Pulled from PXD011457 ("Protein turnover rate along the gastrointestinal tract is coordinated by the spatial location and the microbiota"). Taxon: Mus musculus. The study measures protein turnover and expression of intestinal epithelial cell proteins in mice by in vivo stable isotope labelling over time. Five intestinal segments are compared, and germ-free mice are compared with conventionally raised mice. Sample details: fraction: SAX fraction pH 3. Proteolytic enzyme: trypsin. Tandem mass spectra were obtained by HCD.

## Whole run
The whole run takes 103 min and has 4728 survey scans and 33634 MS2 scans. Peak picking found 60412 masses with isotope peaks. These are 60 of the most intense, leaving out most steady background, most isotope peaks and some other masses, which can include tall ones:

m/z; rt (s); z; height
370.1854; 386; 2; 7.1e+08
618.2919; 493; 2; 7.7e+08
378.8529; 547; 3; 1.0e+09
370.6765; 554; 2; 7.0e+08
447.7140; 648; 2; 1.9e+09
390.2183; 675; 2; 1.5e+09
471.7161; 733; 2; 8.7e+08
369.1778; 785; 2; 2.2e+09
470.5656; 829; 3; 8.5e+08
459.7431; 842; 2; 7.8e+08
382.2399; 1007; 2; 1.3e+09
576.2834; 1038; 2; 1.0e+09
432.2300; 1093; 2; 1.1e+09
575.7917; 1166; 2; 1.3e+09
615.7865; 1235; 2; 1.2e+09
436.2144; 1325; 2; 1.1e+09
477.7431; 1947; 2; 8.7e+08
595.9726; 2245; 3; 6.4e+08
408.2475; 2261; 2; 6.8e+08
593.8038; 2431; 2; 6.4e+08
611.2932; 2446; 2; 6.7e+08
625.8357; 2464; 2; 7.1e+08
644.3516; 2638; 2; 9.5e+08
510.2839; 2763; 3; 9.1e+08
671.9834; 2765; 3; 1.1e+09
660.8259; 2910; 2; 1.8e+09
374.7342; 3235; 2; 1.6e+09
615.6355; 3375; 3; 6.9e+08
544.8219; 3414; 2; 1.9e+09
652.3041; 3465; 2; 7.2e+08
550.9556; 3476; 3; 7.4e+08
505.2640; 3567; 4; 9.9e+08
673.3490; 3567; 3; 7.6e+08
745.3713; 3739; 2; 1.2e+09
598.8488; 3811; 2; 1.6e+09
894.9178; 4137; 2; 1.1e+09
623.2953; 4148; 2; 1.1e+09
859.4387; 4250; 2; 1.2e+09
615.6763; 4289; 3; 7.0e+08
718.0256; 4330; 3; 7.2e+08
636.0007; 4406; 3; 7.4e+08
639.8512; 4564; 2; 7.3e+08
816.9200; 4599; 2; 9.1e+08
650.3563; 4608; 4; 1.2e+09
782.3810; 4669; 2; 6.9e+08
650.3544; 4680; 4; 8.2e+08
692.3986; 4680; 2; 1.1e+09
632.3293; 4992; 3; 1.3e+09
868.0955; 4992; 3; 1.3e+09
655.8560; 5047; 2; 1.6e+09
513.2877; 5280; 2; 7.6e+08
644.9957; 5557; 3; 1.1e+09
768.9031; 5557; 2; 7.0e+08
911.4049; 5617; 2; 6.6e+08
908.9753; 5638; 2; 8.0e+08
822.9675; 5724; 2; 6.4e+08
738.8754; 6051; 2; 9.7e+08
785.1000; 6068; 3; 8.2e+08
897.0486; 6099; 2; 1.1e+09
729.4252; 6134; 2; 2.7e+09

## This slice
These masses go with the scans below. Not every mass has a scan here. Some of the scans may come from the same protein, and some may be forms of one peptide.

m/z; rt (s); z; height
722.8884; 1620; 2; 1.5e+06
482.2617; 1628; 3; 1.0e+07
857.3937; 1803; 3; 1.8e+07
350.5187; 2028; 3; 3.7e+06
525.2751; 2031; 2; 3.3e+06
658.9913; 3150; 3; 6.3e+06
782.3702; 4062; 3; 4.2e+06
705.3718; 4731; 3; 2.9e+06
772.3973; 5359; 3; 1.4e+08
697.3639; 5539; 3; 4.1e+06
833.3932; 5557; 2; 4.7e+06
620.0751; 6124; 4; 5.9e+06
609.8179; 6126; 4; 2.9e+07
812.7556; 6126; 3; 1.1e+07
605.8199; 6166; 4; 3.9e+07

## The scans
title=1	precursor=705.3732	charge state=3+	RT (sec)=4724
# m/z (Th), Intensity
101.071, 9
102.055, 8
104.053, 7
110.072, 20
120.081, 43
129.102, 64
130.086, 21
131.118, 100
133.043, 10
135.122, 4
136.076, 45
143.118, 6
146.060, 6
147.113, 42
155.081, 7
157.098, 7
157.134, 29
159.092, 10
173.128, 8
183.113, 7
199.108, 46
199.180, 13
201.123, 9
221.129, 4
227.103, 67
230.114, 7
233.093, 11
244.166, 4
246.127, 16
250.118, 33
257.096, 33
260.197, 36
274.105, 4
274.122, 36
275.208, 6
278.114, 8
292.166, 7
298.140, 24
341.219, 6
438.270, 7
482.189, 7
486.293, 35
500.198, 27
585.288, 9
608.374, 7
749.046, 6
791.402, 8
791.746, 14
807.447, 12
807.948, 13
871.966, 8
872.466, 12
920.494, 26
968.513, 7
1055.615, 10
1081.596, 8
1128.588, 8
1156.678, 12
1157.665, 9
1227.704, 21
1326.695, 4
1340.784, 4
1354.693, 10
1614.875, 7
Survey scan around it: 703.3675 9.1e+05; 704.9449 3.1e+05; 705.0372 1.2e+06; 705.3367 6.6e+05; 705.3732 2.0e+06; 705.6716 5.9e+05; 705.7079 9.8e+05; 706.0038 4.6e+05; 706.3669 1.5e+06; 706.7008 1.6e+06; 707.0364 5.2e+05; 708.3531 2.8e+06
Plausible peptides: {"LC[Carbamidomethyl]PEASDIATSVRNLPELK picked at isotope +1": 0.99}
Protein: RUN and FYVE domain-containing protein 1 (Rufy1, Q8BIJ7)
Peaks accounted for: immonium E = 102.06; y(1)-H2O = 129.10; y(1)-NH3 = 130.09; immonium C(cam) = 133.04; y(1) = 147.11; a(2) = 246.13; y(2) = 260.20; int. ASD = 274.11; b(2) = 274.12; int. PEA = 298.14; y(4) = 486.29; int. PEASD = 500.20; y(15)^2+ = 807.45; y(15)^2+ isotope = 807.95; y(16)^2+ = 871.97; y(16)^2+ isotope = 872.47; y(17)^2+ = 920.49; y(9) = 1055.62; y(10) = 1156.68; y(11) = 1227.70; y(12) = 1340.78

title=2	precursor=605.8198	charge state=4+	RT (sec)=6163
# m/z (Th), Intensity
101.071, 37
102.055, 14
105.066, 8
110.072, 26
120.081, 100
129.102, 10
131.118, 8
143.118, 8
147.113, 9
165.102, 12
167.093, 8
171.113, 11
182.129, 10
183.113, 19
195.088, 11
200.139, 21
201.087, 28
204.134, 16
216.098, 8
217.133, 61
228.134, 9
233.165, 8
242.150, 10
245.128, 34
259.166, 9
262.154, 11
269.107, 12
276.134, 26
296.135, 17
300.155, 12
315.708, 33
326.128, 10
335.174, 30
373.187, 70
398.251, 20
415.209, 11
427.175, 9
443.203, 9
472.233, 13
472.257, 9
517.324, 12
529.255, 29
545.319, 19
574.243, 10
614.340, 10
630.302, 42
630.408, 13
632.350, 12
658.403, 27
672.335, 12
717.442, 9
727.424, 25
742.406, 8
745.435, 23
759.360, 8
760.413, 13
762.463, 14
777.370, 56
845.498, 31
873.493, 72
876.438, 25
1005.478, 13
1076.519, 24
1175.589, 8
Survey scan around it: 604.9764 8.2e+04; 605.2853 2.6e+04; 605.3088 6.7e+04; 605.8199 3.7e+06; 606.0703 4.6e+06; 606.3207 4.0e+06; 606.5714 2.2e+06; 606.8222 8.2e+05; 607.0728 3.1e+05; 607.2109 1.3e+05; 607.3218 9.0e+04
Plausible peptides: {"IQRFLSQPFQVAEVFTGHMGK": 0.99}
Protein: ATP synthase F(1) complex catalytic subunit beta, mitochondrial (Atp5f1b, P56480)
Peaks accounted for: immonium Q = 101.07; immonium E = 102.06; immonium H = 110.07; immonium F = 120.08; y(1)-H2O = 129.10; int. VA-CO = 143.12; y(1) = 147.11; int. GH-CO = 167.09; int. VA = 171.11; int. GH = 195.09; int. QV-CO = 200.14; int. AE = 201.09; y(2) = 204.13; int. SQ = 216.10; int. PF-CO = 217.13; int. QV = 228.13; b(2) = 242.15; int. PF = 245.13; int. HM = 269.11; int. FQ = 276.13; int. TGH = 296.14; int. VAE = 300.16; int. GHM = 326.13; y(3) = 335.17; int. QPF = 373.19; b(3) = 398.25; int. TGHM = 427.18; int. FTGH = 443.20; y(4) = 472.23; int. PFQV = 472.26; a(4) = 517.32; y(5) = 529.26; b(4) = 545.32; b(10)-H2O^2+ = 614.34; y(6) = 630.30; a(5) = 630.41; b(5) = 658.40; int. PFQVAE = 672.34; a(6) = 717.44; b(6)-H2O = 727.42; b(6) = 745.44; y(7)-H2O = 759.36; y(7) = 777.37; a(7) = 845.50; b(7) = 873.49; y(8) = 876.44; y(9) = 1005.48; y(10) = 1076.52; y(11) = 1175.59

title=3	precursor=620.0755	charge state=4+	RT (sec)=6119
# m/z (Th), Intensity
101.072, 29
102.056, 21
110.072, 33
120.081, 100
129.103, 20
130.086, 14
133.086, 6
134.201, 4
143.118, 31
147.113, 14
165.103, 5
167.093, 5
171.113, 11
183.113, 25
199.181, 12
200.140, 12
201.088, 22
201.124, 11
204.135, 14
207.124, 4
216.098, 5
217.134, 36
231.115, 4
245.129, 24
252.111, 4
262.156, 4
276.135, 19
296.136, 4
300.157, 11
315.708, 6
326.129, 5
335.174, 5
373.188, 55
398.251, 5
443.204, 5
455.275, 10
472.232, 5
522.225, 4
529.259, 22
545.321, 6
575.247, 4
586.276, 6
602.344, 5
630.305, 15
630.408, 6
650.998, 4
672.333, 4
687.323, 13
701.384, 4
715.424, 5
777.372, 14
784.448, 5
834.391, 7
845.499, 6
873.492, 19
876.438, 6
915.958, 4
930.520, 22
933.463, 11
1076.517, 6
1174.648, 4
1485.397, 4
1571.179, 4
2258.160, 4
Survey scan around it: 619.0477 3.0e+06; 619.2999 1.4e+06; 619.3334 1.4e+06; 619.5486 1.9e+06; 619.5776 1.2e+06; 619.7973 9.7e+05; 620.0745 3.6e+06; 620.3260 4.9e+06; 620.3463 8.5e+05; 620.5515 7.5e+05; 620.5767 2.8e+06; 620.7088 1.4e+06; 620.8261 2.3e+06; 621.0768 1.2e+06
Against scan 2, this peptide measures about 57.02 Da heavier. Shared peaks include that scan's y(2), y(3), y(4), y(5), y(6), y(7), y(8) and y(10). Moved by the same mass: scan 2's b(3) to 455.28, b(4) to 602.34, b(5) to 715.42, b(7) to 930.52.
Plausible peptides: {"[Carbamidomethyl]-IQRFLSQPFQVAEVFTGHMGK": 0.85}
Protein: ATP synthase F(1) complex catalytic subunit beta, mitochondrial (Atp5f1b, P56480)
Peaks accounted for: immonium Q = 101.07; immonium E = 102.06; immonium H = 110.07; immonium F = 120.08; y(1)-H2O = 129.10; y(1)-NH3 = 130.09; a(1) = 143.12; y(1) = 147.11; b(1) = 171.11; int. LS-H2O = 183.11; int. AE = 201.09; int. LS = 201.12; y(2) = 204.14; int. SQ = 216.10; int. PF-CO = 217.13; int. PF = 245.13; int. FQ = 276.14; int. TGH = 296.14; int. VAE = 300.16; int. GHM = 326.13; y(3) = 335.17; int. QPF = 373.19; int. FTGH = 443.20; b(3) = 455.28; y(4) = 472.23; y(5) = 529.26; int. QRFL = 545.32; b(4) = 602.34; y(6) = 630.31; int. PFQVAE = 672.33; b(11)^2+ = 701.38; b(5) = 715.42; y(7) = 777.37; b(6)-H2O = 784.45; y(8) = 876.44; b(7) = 930.52; y(10) = 1076.52; b(9) = 1174.65

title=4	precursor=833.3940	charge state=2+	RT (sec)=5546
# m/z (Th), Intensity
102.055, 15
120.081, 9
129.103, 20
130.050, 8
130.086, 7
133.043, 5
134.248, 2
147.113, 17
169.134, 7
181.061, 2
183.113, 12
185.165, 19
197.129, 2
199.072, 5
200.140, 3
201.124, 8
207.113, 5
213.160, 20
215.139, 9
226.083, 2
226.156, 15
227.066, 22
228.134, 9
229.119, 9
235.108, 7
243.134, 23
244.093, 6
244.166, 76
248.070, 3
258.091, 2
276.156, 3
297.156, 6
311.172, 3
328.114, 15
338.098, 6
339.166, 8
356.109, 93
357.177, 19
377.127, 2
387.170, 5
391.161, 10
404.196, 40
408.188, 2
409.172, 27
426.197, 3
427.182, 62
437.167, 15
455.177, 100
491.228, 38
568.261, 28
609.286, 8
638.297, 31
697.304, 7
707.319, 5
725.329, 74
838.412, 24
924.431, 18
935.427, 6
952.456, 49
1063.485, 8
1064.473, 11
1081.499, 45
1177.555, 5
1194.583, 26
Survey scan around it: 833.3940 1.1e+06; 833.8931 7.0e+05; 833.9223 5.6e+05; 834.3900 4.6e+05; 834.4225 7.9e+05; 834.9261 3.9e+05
Plausible peptides: {"QDEVLENLSFSC[Carbamidomethyl]PK": 0.99}
Protein: Apolipoprotein B-100 (Apob, E9Q414)
Peaks accounted for: immonium E = 102.06; immonium F = 120.08; y(1)-H2O = 129.10; y(1)-NH3 = 130.09; immonium C(cam) = 133.04; y(1) = 147.11; int. LS-H2O = 183.11; int. VL-CO = 185.17; int. NL-CO = 200.14; int. LS = 201.12; int. SF-CO = 207.11; int. VL = 213.16; int. LE-CO = 215.14; b(2)-H2O = 226.08; y(2)-H2O = 226.16; b(2)-NH3 = 227.07; int. NL = 228.13; int. EV = 229.12; int. SF = 235.11; int. LE = 243.13; b(2) = 244.09; y(2) = 244.17; int. SC[Carbamidomethyl] = 248.07; int. C[Carbamidomethyl]P = 258.09; int. LEN-H2O = 339.17; b(3)-NH3 = 356.11; int. LEN = 357.18; y(3)-NH3 = 387.17; y(3) = 404.20; b(4)-NH3 = 455.18; y(4) = 491.23; b(5)-NH3 = 568.26; y(5) = 638.30; b(6)-NH3 = 697.30; y(6)-H2O = 707.32; y(6) = 725.33; y(7) = 838.41; b(8)-NH3 = 924.43; y(8)-NH3 = 935.43; y(8) = 952.46; y(9)-H2O = 1063.49; y(9)-NH3 = 1064.47; y(9) = 1081.50; y(10)-NH3 = 1177.56; y(10) = 1194.58

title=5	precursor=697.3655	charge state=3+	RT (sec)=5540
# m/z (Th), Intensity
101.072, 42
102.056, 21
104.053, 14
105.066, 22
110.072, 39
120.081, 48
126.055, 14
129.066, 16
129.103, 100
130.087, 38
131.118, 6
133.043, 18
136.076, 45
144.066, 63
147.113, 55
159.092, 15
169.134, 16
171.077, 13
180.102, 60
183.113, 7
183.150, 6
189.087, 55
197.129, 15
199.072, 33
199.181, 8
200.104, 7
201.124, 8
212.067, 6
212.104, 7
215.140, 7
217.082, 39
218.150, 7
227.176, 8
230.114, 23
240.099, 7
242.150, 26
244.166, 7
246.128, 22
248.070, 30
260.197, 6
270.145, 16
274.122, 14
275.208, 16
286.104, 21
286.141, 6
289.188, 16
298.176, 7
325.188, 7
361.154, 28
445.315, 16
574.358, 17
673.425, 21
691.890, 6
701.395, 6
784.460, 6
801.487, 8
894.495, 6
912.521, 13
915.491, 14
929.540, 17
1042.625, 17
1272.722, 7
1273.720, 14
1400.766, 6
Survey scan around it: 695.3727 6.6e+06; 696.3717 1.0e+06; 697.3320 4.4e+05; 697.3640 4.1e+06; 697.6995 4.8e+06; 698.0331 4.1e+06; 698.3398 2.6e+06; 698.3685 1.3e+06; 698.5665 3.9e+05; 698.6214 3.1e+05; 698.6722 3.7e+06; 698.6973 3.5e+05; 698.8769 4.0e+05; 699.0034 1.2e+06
Plausible peptides: {"DTSC[Carbamidomethyl]LLQTELQQVEGLKK": 0.99}
Protein: RUN and FYVE domain-containing protein 1 (Rufy1, Q8BIJ7)
Peaks accounted for: immonium Q = 101.07; immonium E = 102.06; y(1)-H2O = 129.10; y(1)-NH3 = 130.09; immonium C(cam) = 133.04; y(1) = 147.11; a(2) = 189.09; b(2)-H2O = 199.07; b(2) = 217.08; y(2) = 275.21; b(3)-H2O = 286.10; int. VEG = 286.14; int. SC[Carbamidomethyl]L = 361.15; y(4) = 445.32; y(5) = 574.36; y(6) = 673.43; y(12)-H2O^2+ = 691.89; y(7)-NH3 = 784.46; y(7) = 801.49; y(8)-NH3 = 912.52; y(8) = 929.54; y(9) = 1042.63; y(11) = 1272.72; y(12) = 1400.77

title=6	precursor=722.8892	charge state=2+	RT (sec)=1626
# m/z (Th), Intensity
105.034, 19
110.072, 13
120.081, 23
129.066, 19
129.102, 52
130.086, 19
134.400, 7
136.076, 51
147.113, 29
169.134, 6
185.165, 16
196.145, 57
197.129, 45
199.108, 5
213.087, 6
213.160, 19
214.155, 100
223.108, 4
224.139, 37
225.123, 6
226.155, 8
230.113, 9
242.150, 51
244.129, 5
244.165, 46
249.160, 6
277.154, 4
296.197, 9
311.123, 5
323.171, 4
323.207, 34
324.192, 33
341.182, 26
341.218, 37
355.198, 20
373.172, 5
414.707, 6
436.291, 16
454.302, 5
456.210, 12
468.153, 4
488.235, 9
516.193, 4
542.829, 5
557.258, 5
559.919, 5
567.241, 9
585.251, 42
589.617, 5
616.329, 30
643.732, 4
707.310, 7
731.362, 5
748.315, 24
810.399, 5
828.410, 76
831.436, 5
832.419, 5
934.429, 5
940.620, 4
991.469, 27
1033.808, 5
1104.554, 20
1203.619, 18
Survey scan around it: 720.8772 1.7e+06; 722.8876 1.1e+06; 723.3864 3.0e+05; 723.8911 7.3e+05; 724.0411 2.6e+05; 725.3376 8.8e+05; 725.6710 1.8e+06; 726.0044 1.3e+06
Plausible peptides: {"QIVLYPDKDEPK": 0.99}
Protein: Apolipoprotein B-100 (Apob, E9Q414)
Peaks accounted for: y(1)-H2O = 129.10; y(1)-NH3 = 130.09; immonium Y = 136.08; y(1) = 147.11; int. IV-CO = 185.17; int. PD = 213.09; int. IV = 213.16; a(2) = 214.16; b(2)-H2O = 224.14; b(2)-NH3 = 225.12; y(2)-H2O = 226.16; b(2) = 242.15; int. DK = 244.13; y(2) = 244.17; int. LY-CO = 249.16; int. LY = 277.15; b(3)-H2O = 323.21; b(3)-NH3 = 324.19; int. PDK = 341.18; b(3) = 341.22; y(3)-H2O = 355.20; int. KDE = 373.17; y(7)^2+ = 414.71; b(4)-H2O = 436.29; b(4) = 454.30; int. PDKD = 456.21; y(4) = 488.24; int. PDKDE = 585.25; y(5) = 616.33; y(6) = 731.36; y(7)-H2O = 810.40; y(7) = 828.41; y(8) = 991.47; y(9) = 1104.55; y(10) = 1203.62

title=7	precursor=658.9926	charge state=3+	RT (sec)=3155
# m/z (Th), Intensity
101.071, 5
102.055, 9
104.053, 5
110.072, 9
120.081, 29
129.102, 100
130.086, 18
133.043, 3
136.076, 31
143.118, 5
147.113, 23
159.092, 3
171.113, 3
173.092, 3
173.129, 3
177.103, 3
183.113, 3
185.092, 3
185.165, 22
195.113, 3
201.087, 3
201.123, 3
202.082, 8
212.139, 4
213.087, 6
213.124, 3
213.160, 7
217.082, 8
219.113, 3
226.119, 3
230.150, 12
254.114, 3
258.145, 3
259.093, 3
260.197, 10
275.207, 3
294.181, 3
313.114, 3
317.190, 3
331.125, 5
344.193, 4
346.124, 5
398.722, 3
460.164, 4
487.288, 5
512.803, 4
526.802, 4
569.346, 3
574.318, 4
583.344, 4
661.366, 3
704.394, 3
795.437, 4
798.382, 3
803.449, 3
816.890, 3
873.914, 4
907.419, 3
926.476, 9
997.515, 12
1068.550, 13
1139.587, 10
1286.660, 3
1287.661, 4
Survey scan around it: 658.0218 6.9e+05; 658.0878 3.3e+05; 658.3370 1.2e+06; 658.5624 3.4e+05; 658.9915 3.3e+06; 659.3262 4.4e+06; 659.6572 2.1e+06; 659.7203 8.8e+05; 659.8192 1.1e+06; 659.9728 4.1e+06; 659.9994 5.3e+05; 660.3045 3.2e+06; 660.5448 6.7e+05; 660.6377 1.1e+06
Plausible peptides: {"TKNSEEFAAAMSRYELK": 0.99}
Protein: Apolipoprotein B-100 (Apob, E9Q414)
Peaks accounted for: immonium E = 102.06; immonium M = 104.05; immonium F = 120.08; y(1)-H2O = 129.10; y(1)-NH3 = 130.09; immonium Y = 136.08; y(1) = 147.11; b(2)-H2O = 212.14; b(2)-NH3 = 213.12; b(2) = 230.15; y(2) = 260.20; int. NSE-H2O = 313.11; int. NSE = 331.13; b(3) = 344.19; int. SEE = 346.12; y(6) = 795.44; b(8) = 907.42; y(7) = 926.48; y(8) = 997.52; y(9) = 1068.55; y(10) = 1139.59; y(11) = 1286.66; y(11) isotope = 1287.66

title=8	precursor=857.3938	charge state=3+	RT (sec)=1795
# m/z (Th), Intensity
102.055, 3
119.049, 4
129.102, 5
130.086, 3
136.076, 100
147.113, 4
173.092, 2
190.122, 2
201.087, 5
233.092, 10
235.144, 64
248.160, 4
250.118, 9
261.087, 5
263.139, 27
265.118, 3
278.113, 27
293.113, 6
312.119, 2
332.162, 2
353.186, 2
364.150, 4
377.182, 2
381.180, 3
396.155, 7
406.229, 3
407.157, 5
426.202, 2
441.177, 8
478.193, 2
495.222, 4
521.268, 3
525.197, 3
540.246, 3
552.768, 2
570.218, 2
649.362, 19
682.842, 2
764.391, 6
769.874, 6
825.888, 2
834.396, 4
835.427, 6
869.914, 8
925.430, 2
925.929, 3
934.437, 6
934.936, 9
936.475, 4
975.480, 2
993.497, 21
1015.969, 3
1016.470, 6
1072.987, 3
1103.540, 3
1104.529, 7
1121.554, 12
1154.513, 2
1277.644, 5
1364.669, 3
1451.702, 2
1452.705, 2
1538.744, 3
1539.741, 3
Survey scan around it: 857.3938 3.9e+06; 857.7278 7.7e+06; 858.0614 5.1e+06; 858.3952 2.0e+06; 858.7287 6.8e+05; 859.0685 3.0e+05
Plausible peptides: {"YVYNYEAESSSGVQGTADSRSATK": 0.99}
Protein: Apolipoprotein B-100 (Apob, E9Q414)
Peaks accounted for: immonium E = 102.06; y(1)-H2O = 129.10; y(1)-NH3 = 130.09; immonium Y = 136.08; y(1) = 147.11; int. TA = 173.09; int. EA = 201.09; a(2) = 235.14; y(2) = 248.16; int. YN-CO = 250.12; b(2) = 263.14; int. YE-CO = 265.12; int. YN = 278.11; int. YE = 293.11; int. YEA = 364.15; int. VYN = 377.18; y(4) = 406.23; int. NYE = 407.16; b(3) = 426.20; int. YNY = 441.18; int. NYEA = 478.19; b(4) = 540.25; y(11)-NH3^2+ = 552.77; int. YNYE = 570.22; y(6) = 649.36; y(14)^2+ = 682.84; y(7) = 764.39; y(16)^2+ = 769.87; y(17)-NH3^2+ = 825.89; y(17)^2+ = 834.40; y(8) = 835.43; y(18)^2+ = 869.91; y(19)-H2O^2+ = 925.43; y(19)-NH3^2+ = 925.93; y(19)^2+ = 934.44; y(19)^2+ isotope = 934.94; y(9) = 936.48; y(10)-H2O = 975.48; y(10) = 993.50; y(20)^2+ = 1015.97; y(20)^2+ isotope = 1016.47; y(21)^2+ = 1072.99; y(11)-H2O = 1103.54; y(11)-NH3 = 1104.53; y(11) = 1121.55; y(22)^2+ = 1154.51; y(13) = 1277.64; y(14) = 1364.67; y(15) = 1451.70; y(15) isotope = 1452.71; y(16) = 1538.74; y(16) isotope = 1539.74

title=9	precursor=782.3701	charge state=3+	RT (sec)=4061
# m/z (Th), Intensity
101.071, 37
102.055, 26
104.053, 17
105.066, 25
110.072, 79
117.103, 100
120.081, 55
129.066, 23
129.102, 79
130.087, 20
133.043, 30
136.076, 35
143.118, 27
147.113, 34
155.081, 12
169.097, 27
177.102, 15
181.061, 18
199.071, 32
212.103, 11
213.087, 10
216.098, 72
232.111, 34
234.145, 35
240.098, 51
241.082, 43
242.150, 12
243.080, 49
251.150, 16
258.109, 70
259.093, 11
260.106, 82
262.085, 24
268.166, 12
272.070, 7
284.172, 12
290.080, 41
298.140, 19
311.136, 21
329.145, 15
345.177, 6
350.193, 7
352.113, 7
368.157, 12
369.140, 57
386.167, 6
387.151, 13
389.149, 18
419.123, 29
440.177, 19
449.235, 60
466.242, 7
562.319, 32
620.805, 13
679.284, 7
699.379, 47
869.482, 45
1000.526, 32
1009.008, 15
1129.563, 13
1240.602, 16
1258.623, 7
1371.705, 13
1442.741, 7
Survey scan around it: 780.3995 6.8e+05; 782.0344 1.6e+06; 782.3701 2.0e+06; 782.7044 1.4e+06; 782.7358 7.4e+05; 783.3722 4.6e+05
Plausible peptides: {"VC[Carbamidomethyl]EEQEQALQEMGLHLSQSK picked at isotope +1": 0.98}
Protein: RUN and FYVE domain-containing protein 1 (Rufy1, Q8BIJ7)
Peaks accounted for: immonium Q = 101.07; immonium E = 102.06; immonium M = 104.05; immonium H = 110.07; y(1)-H2O = 129.10; y(1)-NH3 = 130.09; immonium C(cam) = 133.04; y(1) = 147.11; a(2) = 232.11; y(2) = 234.15; b(2) = 260.11; int. EQA-H2O = 311.14; int. EQA = 329.15; y(3)-NH3 = 345.18; y(6)^2+ = 350.19; int. QEQ-H2O = 368.16; int. EEQ-H2O = 369.14; int. QEQ = 386.17; int. EEQ = 387.15; b(3) = 389.15; int. C[Carbamidomethyl]EE = 419.12; y(4) = 449.24; int. HLSQ = 466.24; y(5) = 562.32; y(11)-NH3^2+ = 620.81; y(6) = 699.38; y(8) = 869.48; y(9) = 1000.53; y(10) = 1129.56; y(11)-NH3 = 1240.60

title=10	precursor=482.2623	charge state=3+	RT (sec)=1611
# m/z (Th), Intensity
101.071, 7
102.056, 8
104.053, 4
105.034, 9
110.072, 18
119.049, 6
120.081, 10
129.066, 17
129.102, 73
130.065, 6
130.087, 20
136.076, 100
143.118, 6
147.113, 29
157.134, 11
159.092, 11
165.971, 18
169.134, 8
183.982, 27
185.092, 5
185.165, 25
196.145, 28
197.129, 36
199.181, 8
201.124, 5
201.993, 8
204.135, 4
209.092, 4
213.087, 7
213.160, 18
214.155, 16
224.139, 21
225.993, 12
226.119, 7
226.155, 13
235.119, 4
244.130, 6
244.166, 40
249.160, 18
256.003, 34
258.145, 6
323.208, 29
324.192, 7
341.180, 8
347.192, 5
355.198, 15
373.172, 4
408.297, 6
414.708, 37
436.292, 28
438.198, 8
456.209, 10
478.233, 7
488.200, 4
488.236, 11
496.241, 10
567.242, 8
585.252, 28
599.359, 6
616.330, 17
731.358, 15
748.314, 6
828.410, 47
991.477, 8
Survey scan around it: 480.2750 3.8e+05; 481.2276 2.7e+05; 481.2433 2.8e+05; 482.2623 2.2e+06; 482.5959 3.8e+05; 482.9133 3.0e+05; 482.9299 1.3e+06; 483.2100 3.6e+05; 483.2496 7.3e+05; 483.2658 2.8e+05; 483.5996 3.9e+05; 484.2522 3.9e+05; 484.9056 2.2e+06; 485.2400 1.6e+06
The same neutral mass as scan 6, at another charge and at about the same time. The peaks in common include scan 6's y(1), y(2), y(4), y(5), y(6), y(7), y(7)^2+ and y(8).
Plausible peptides: {"QIVLYPDKDEPK": 0.99}
Protein: Apolipoprotein B-100 (Apob, E9Q414)
Peaks accounted for: a(1) = 101.07; immonium E = 102.06; y(1)-H2O = 129.10; y(1)-NH3 = 130.09; immonium Y = 136.08; y(1) = 147.11; int. PD-CO = 185.09; int. IV-CO = 185.17; int. PD = 213.09; int. IV = 213.16; a(2) = 214.16; b(2)-H2O = 224.14; y(2)-H2O = 226.16; int. DK = 244.13; y(2) = 244.17; b(3)-H2O = 323.21; b(3)-NH3 = 324.19; int. PDK = 341.18; y(3)-H2O = 355.20; int. KDE = 373.17; y(7)^2+ = 414.71; b(4)-H2O = 436.29; int. PDKD = 456.21; int. DKDE = 488.20; y(4) = 488.24; y(8)^2+ = 496.24; int. PDKDE = 585.25; b(5)-H2O = 599.36; y(5) = 616.33; y(6) = 731.36; y(7) = 828.41; y(8) = 991.48

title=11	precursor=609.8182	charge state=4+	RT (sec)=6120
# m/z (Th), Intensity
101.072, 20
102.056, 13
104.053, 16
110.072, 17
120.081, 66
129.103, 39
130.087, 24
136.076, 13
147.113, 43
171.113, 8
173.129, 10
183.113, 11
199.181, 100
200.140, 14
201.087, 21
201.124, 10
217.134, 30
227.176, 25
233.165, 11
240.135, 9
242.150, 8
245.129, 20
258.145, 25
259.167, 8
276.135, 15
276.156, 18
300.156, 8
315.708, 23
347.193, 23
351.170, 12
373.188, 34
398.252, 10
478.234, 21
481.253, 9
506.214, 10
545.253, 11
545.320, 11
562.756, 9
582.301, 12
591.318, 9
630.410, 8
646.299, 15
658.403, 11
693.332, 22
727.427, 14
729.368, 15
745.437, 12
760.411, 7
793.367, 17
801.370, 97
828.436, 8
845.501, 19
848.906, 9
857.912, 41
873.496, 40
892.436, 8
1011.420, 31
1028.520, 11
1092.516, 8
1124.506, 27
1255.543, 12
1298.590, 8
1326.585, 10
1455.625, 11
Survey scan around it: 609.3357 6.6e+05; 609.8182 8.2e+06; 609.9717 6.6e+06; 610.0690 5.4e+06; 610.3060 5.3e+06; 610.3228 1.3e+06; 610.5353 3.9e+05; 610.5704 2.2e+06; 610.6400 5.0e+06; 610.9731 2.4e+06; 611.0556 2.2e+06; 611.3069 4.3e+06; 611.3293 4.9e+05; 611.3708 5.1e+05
Compared with scan 2, the neutral mass is about 15.99 Da heavier. Recurring here: scan 2's b(2), b(3), b(4), b(5), b(6), b(7) and y(1). Moved by the same mass: scan 2's y(3) to 351.17, y(5) to 545.25, y(6) to 646.30, y(7) to 793.37, y(8) to 892.44.
Plausible peptides: {"IQRFLSQPFQVAEVFTGHM[Oxidation]GK": 0.99}
Protein: ATP synthase F(1) complex catalytic subunit beta, mitochondrial (Atp5f1b, P56480)
Peaks accounted for: immonium Q = 101.07; immonium E = 102.06; immonium M = 104.05; immonium H = 110.07; immonium F = 120.08; y(1)-H2O = 129.10; y(1)-NH3 = 130.09; y(1) = 147.11; b(2) = 242.15; int. VAE = 300.16; y(3) = 351.17; int. QPF = 373.19; b(3) = 398.25; y(5)-CH4SO = 481.25; y(5) = 545.25; b(4) = 545.32; y(6)-CH4SO = 582.30; a(5) = 630.41; y(6) = 646.30; b(5) = 658.40; b(6)-H2O = 727.43; y(7)-CH4SO = 729.37; b(6) = 745.44; y(7) = 793.37; y(8)-CH4SO = 828.44; a(7) = 845.50; b(7) = 873.50; y(8) = 892.44; y(10)-CH4SO = 1028.52; y(10) = 1092.52

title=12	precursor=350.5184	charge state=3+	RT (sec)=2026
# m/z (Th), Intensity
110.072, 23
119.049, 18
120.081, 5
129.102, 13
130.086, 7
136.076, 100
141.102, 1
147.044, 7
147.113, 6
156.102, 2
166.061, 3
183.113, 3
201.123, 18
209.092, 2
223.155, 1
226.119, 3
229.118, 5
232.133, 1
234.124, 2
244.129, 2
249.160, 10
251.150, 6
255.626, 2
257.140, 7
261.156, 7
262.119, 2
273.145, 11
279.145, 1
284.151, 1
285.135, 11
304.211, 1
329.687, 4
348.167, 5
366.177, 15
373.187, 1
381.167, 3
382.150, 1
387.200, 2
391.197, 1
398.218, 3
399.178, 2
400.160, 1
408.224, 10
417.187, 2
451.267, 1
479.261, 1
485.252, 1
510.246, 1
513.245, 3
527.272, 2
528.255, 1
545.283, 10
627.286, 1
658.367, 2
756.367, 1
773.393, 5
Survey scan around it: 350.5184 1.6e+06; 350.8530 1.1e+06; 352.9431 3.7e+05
Plausible peptides: {"YIDIHFNK": 0.99}
Protein: Unconventional myosin-VIIa (Myo7a, P97479)
Peaks accounted for: immonium H = 110.07; immonium F = 120.08; y(1)-H2O = 129.10; y(1)-NH3 = 130.09; immonium Y = 136.08; y(1) = 147.11; int. ID-CO = 201.12; int. IH-CO = 223.16; int. ID = 229.12; int. FN-CO = 234.12; y(2)-NH3 = 244.13; a(2) = 249.16; int. IH = 251.15; int. HF-CO = 257.14; y(2) = 261.16; int. FN = 262.12; y(4)^2+ = 273.15; int. HF = 285.14; y(5)^2+ = 329.69; int. DIH = 366.18; y(6)^2+ = 387.20; y(3)-NH3 = 391.20; int. IHF = 398.22; int. HFN = 399.18; y(3) = 408.22; int. IDIH = 479.26; int. DIHF = 513.25; y(4)-H2O = 527.27; y(4)-NH3 = 528.26; y(4) = 545.28; y(5) = 658.37; y(6)-NH3 = 756.37; y(6) = 773.39

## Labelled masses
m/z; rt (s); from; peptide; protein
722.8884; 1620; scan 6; QIVLYPDKDEPK; Apob
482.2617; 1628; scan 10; QIVLYPDKDEPK; Apob
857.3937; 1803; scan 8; YVYNYEAESSSGVQGTADSRSATK; Apob
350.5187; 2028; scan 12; YIDIHFNK; Myo7a
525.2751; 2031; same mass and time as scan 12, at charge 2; YIDIHFNK; Myo7a
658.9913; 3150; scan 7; TKNSEEFAAAMSRYELK; Apob
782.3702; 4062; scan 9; VC[Carbamidomethyl]EEQEQALQEMGLHLSQSK picked at isotope +1; Rufy1
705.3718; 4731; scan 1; LC[Carbamidomethyl]PEASDIATSVRNLPELK picked at isotope +1; Rufy1
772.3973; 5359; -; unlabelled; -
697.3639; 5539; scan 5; DTSC[Carbamidomethyl]LLQTELQQVEGLKK; Rufy1
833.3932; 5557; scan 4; QDEVLENLSFSC[Carbamidomethyl]PK; Apob
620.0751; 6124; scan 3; [Carbamidomethyl]-IQRFLSQPFQVAEVFTGHMGK; Atp5f1b
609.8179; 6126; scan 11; IQRFLSQPFQVAEVFTGHM[Oxidation]GK; Atp5f1b
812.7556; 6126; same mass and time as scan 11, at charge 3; IQRFLSQPFQVAEVFTGHM[Oxidation]GK; Atp5f1b
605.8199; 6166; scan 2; IQRFLSQPFQVAEVFTGHMGK; Atp5f1b

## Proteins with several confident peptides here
- Scans 1, 5 and 9: 3 peptides of RUN and FYVE domain-containing protein 1 (Rufy1, Q8BIJ7). These scans cover residues 187-205, 574-591 and 606-625 of its 712 residues.
- Scans 4, 6, 7, 8 and 10: 4 peptides of Apolipoprotein B-100 (Apob, E9Q414). These scans cover residues 28-41, 52-75, 116-132 and 140-151 of its 4505 residues.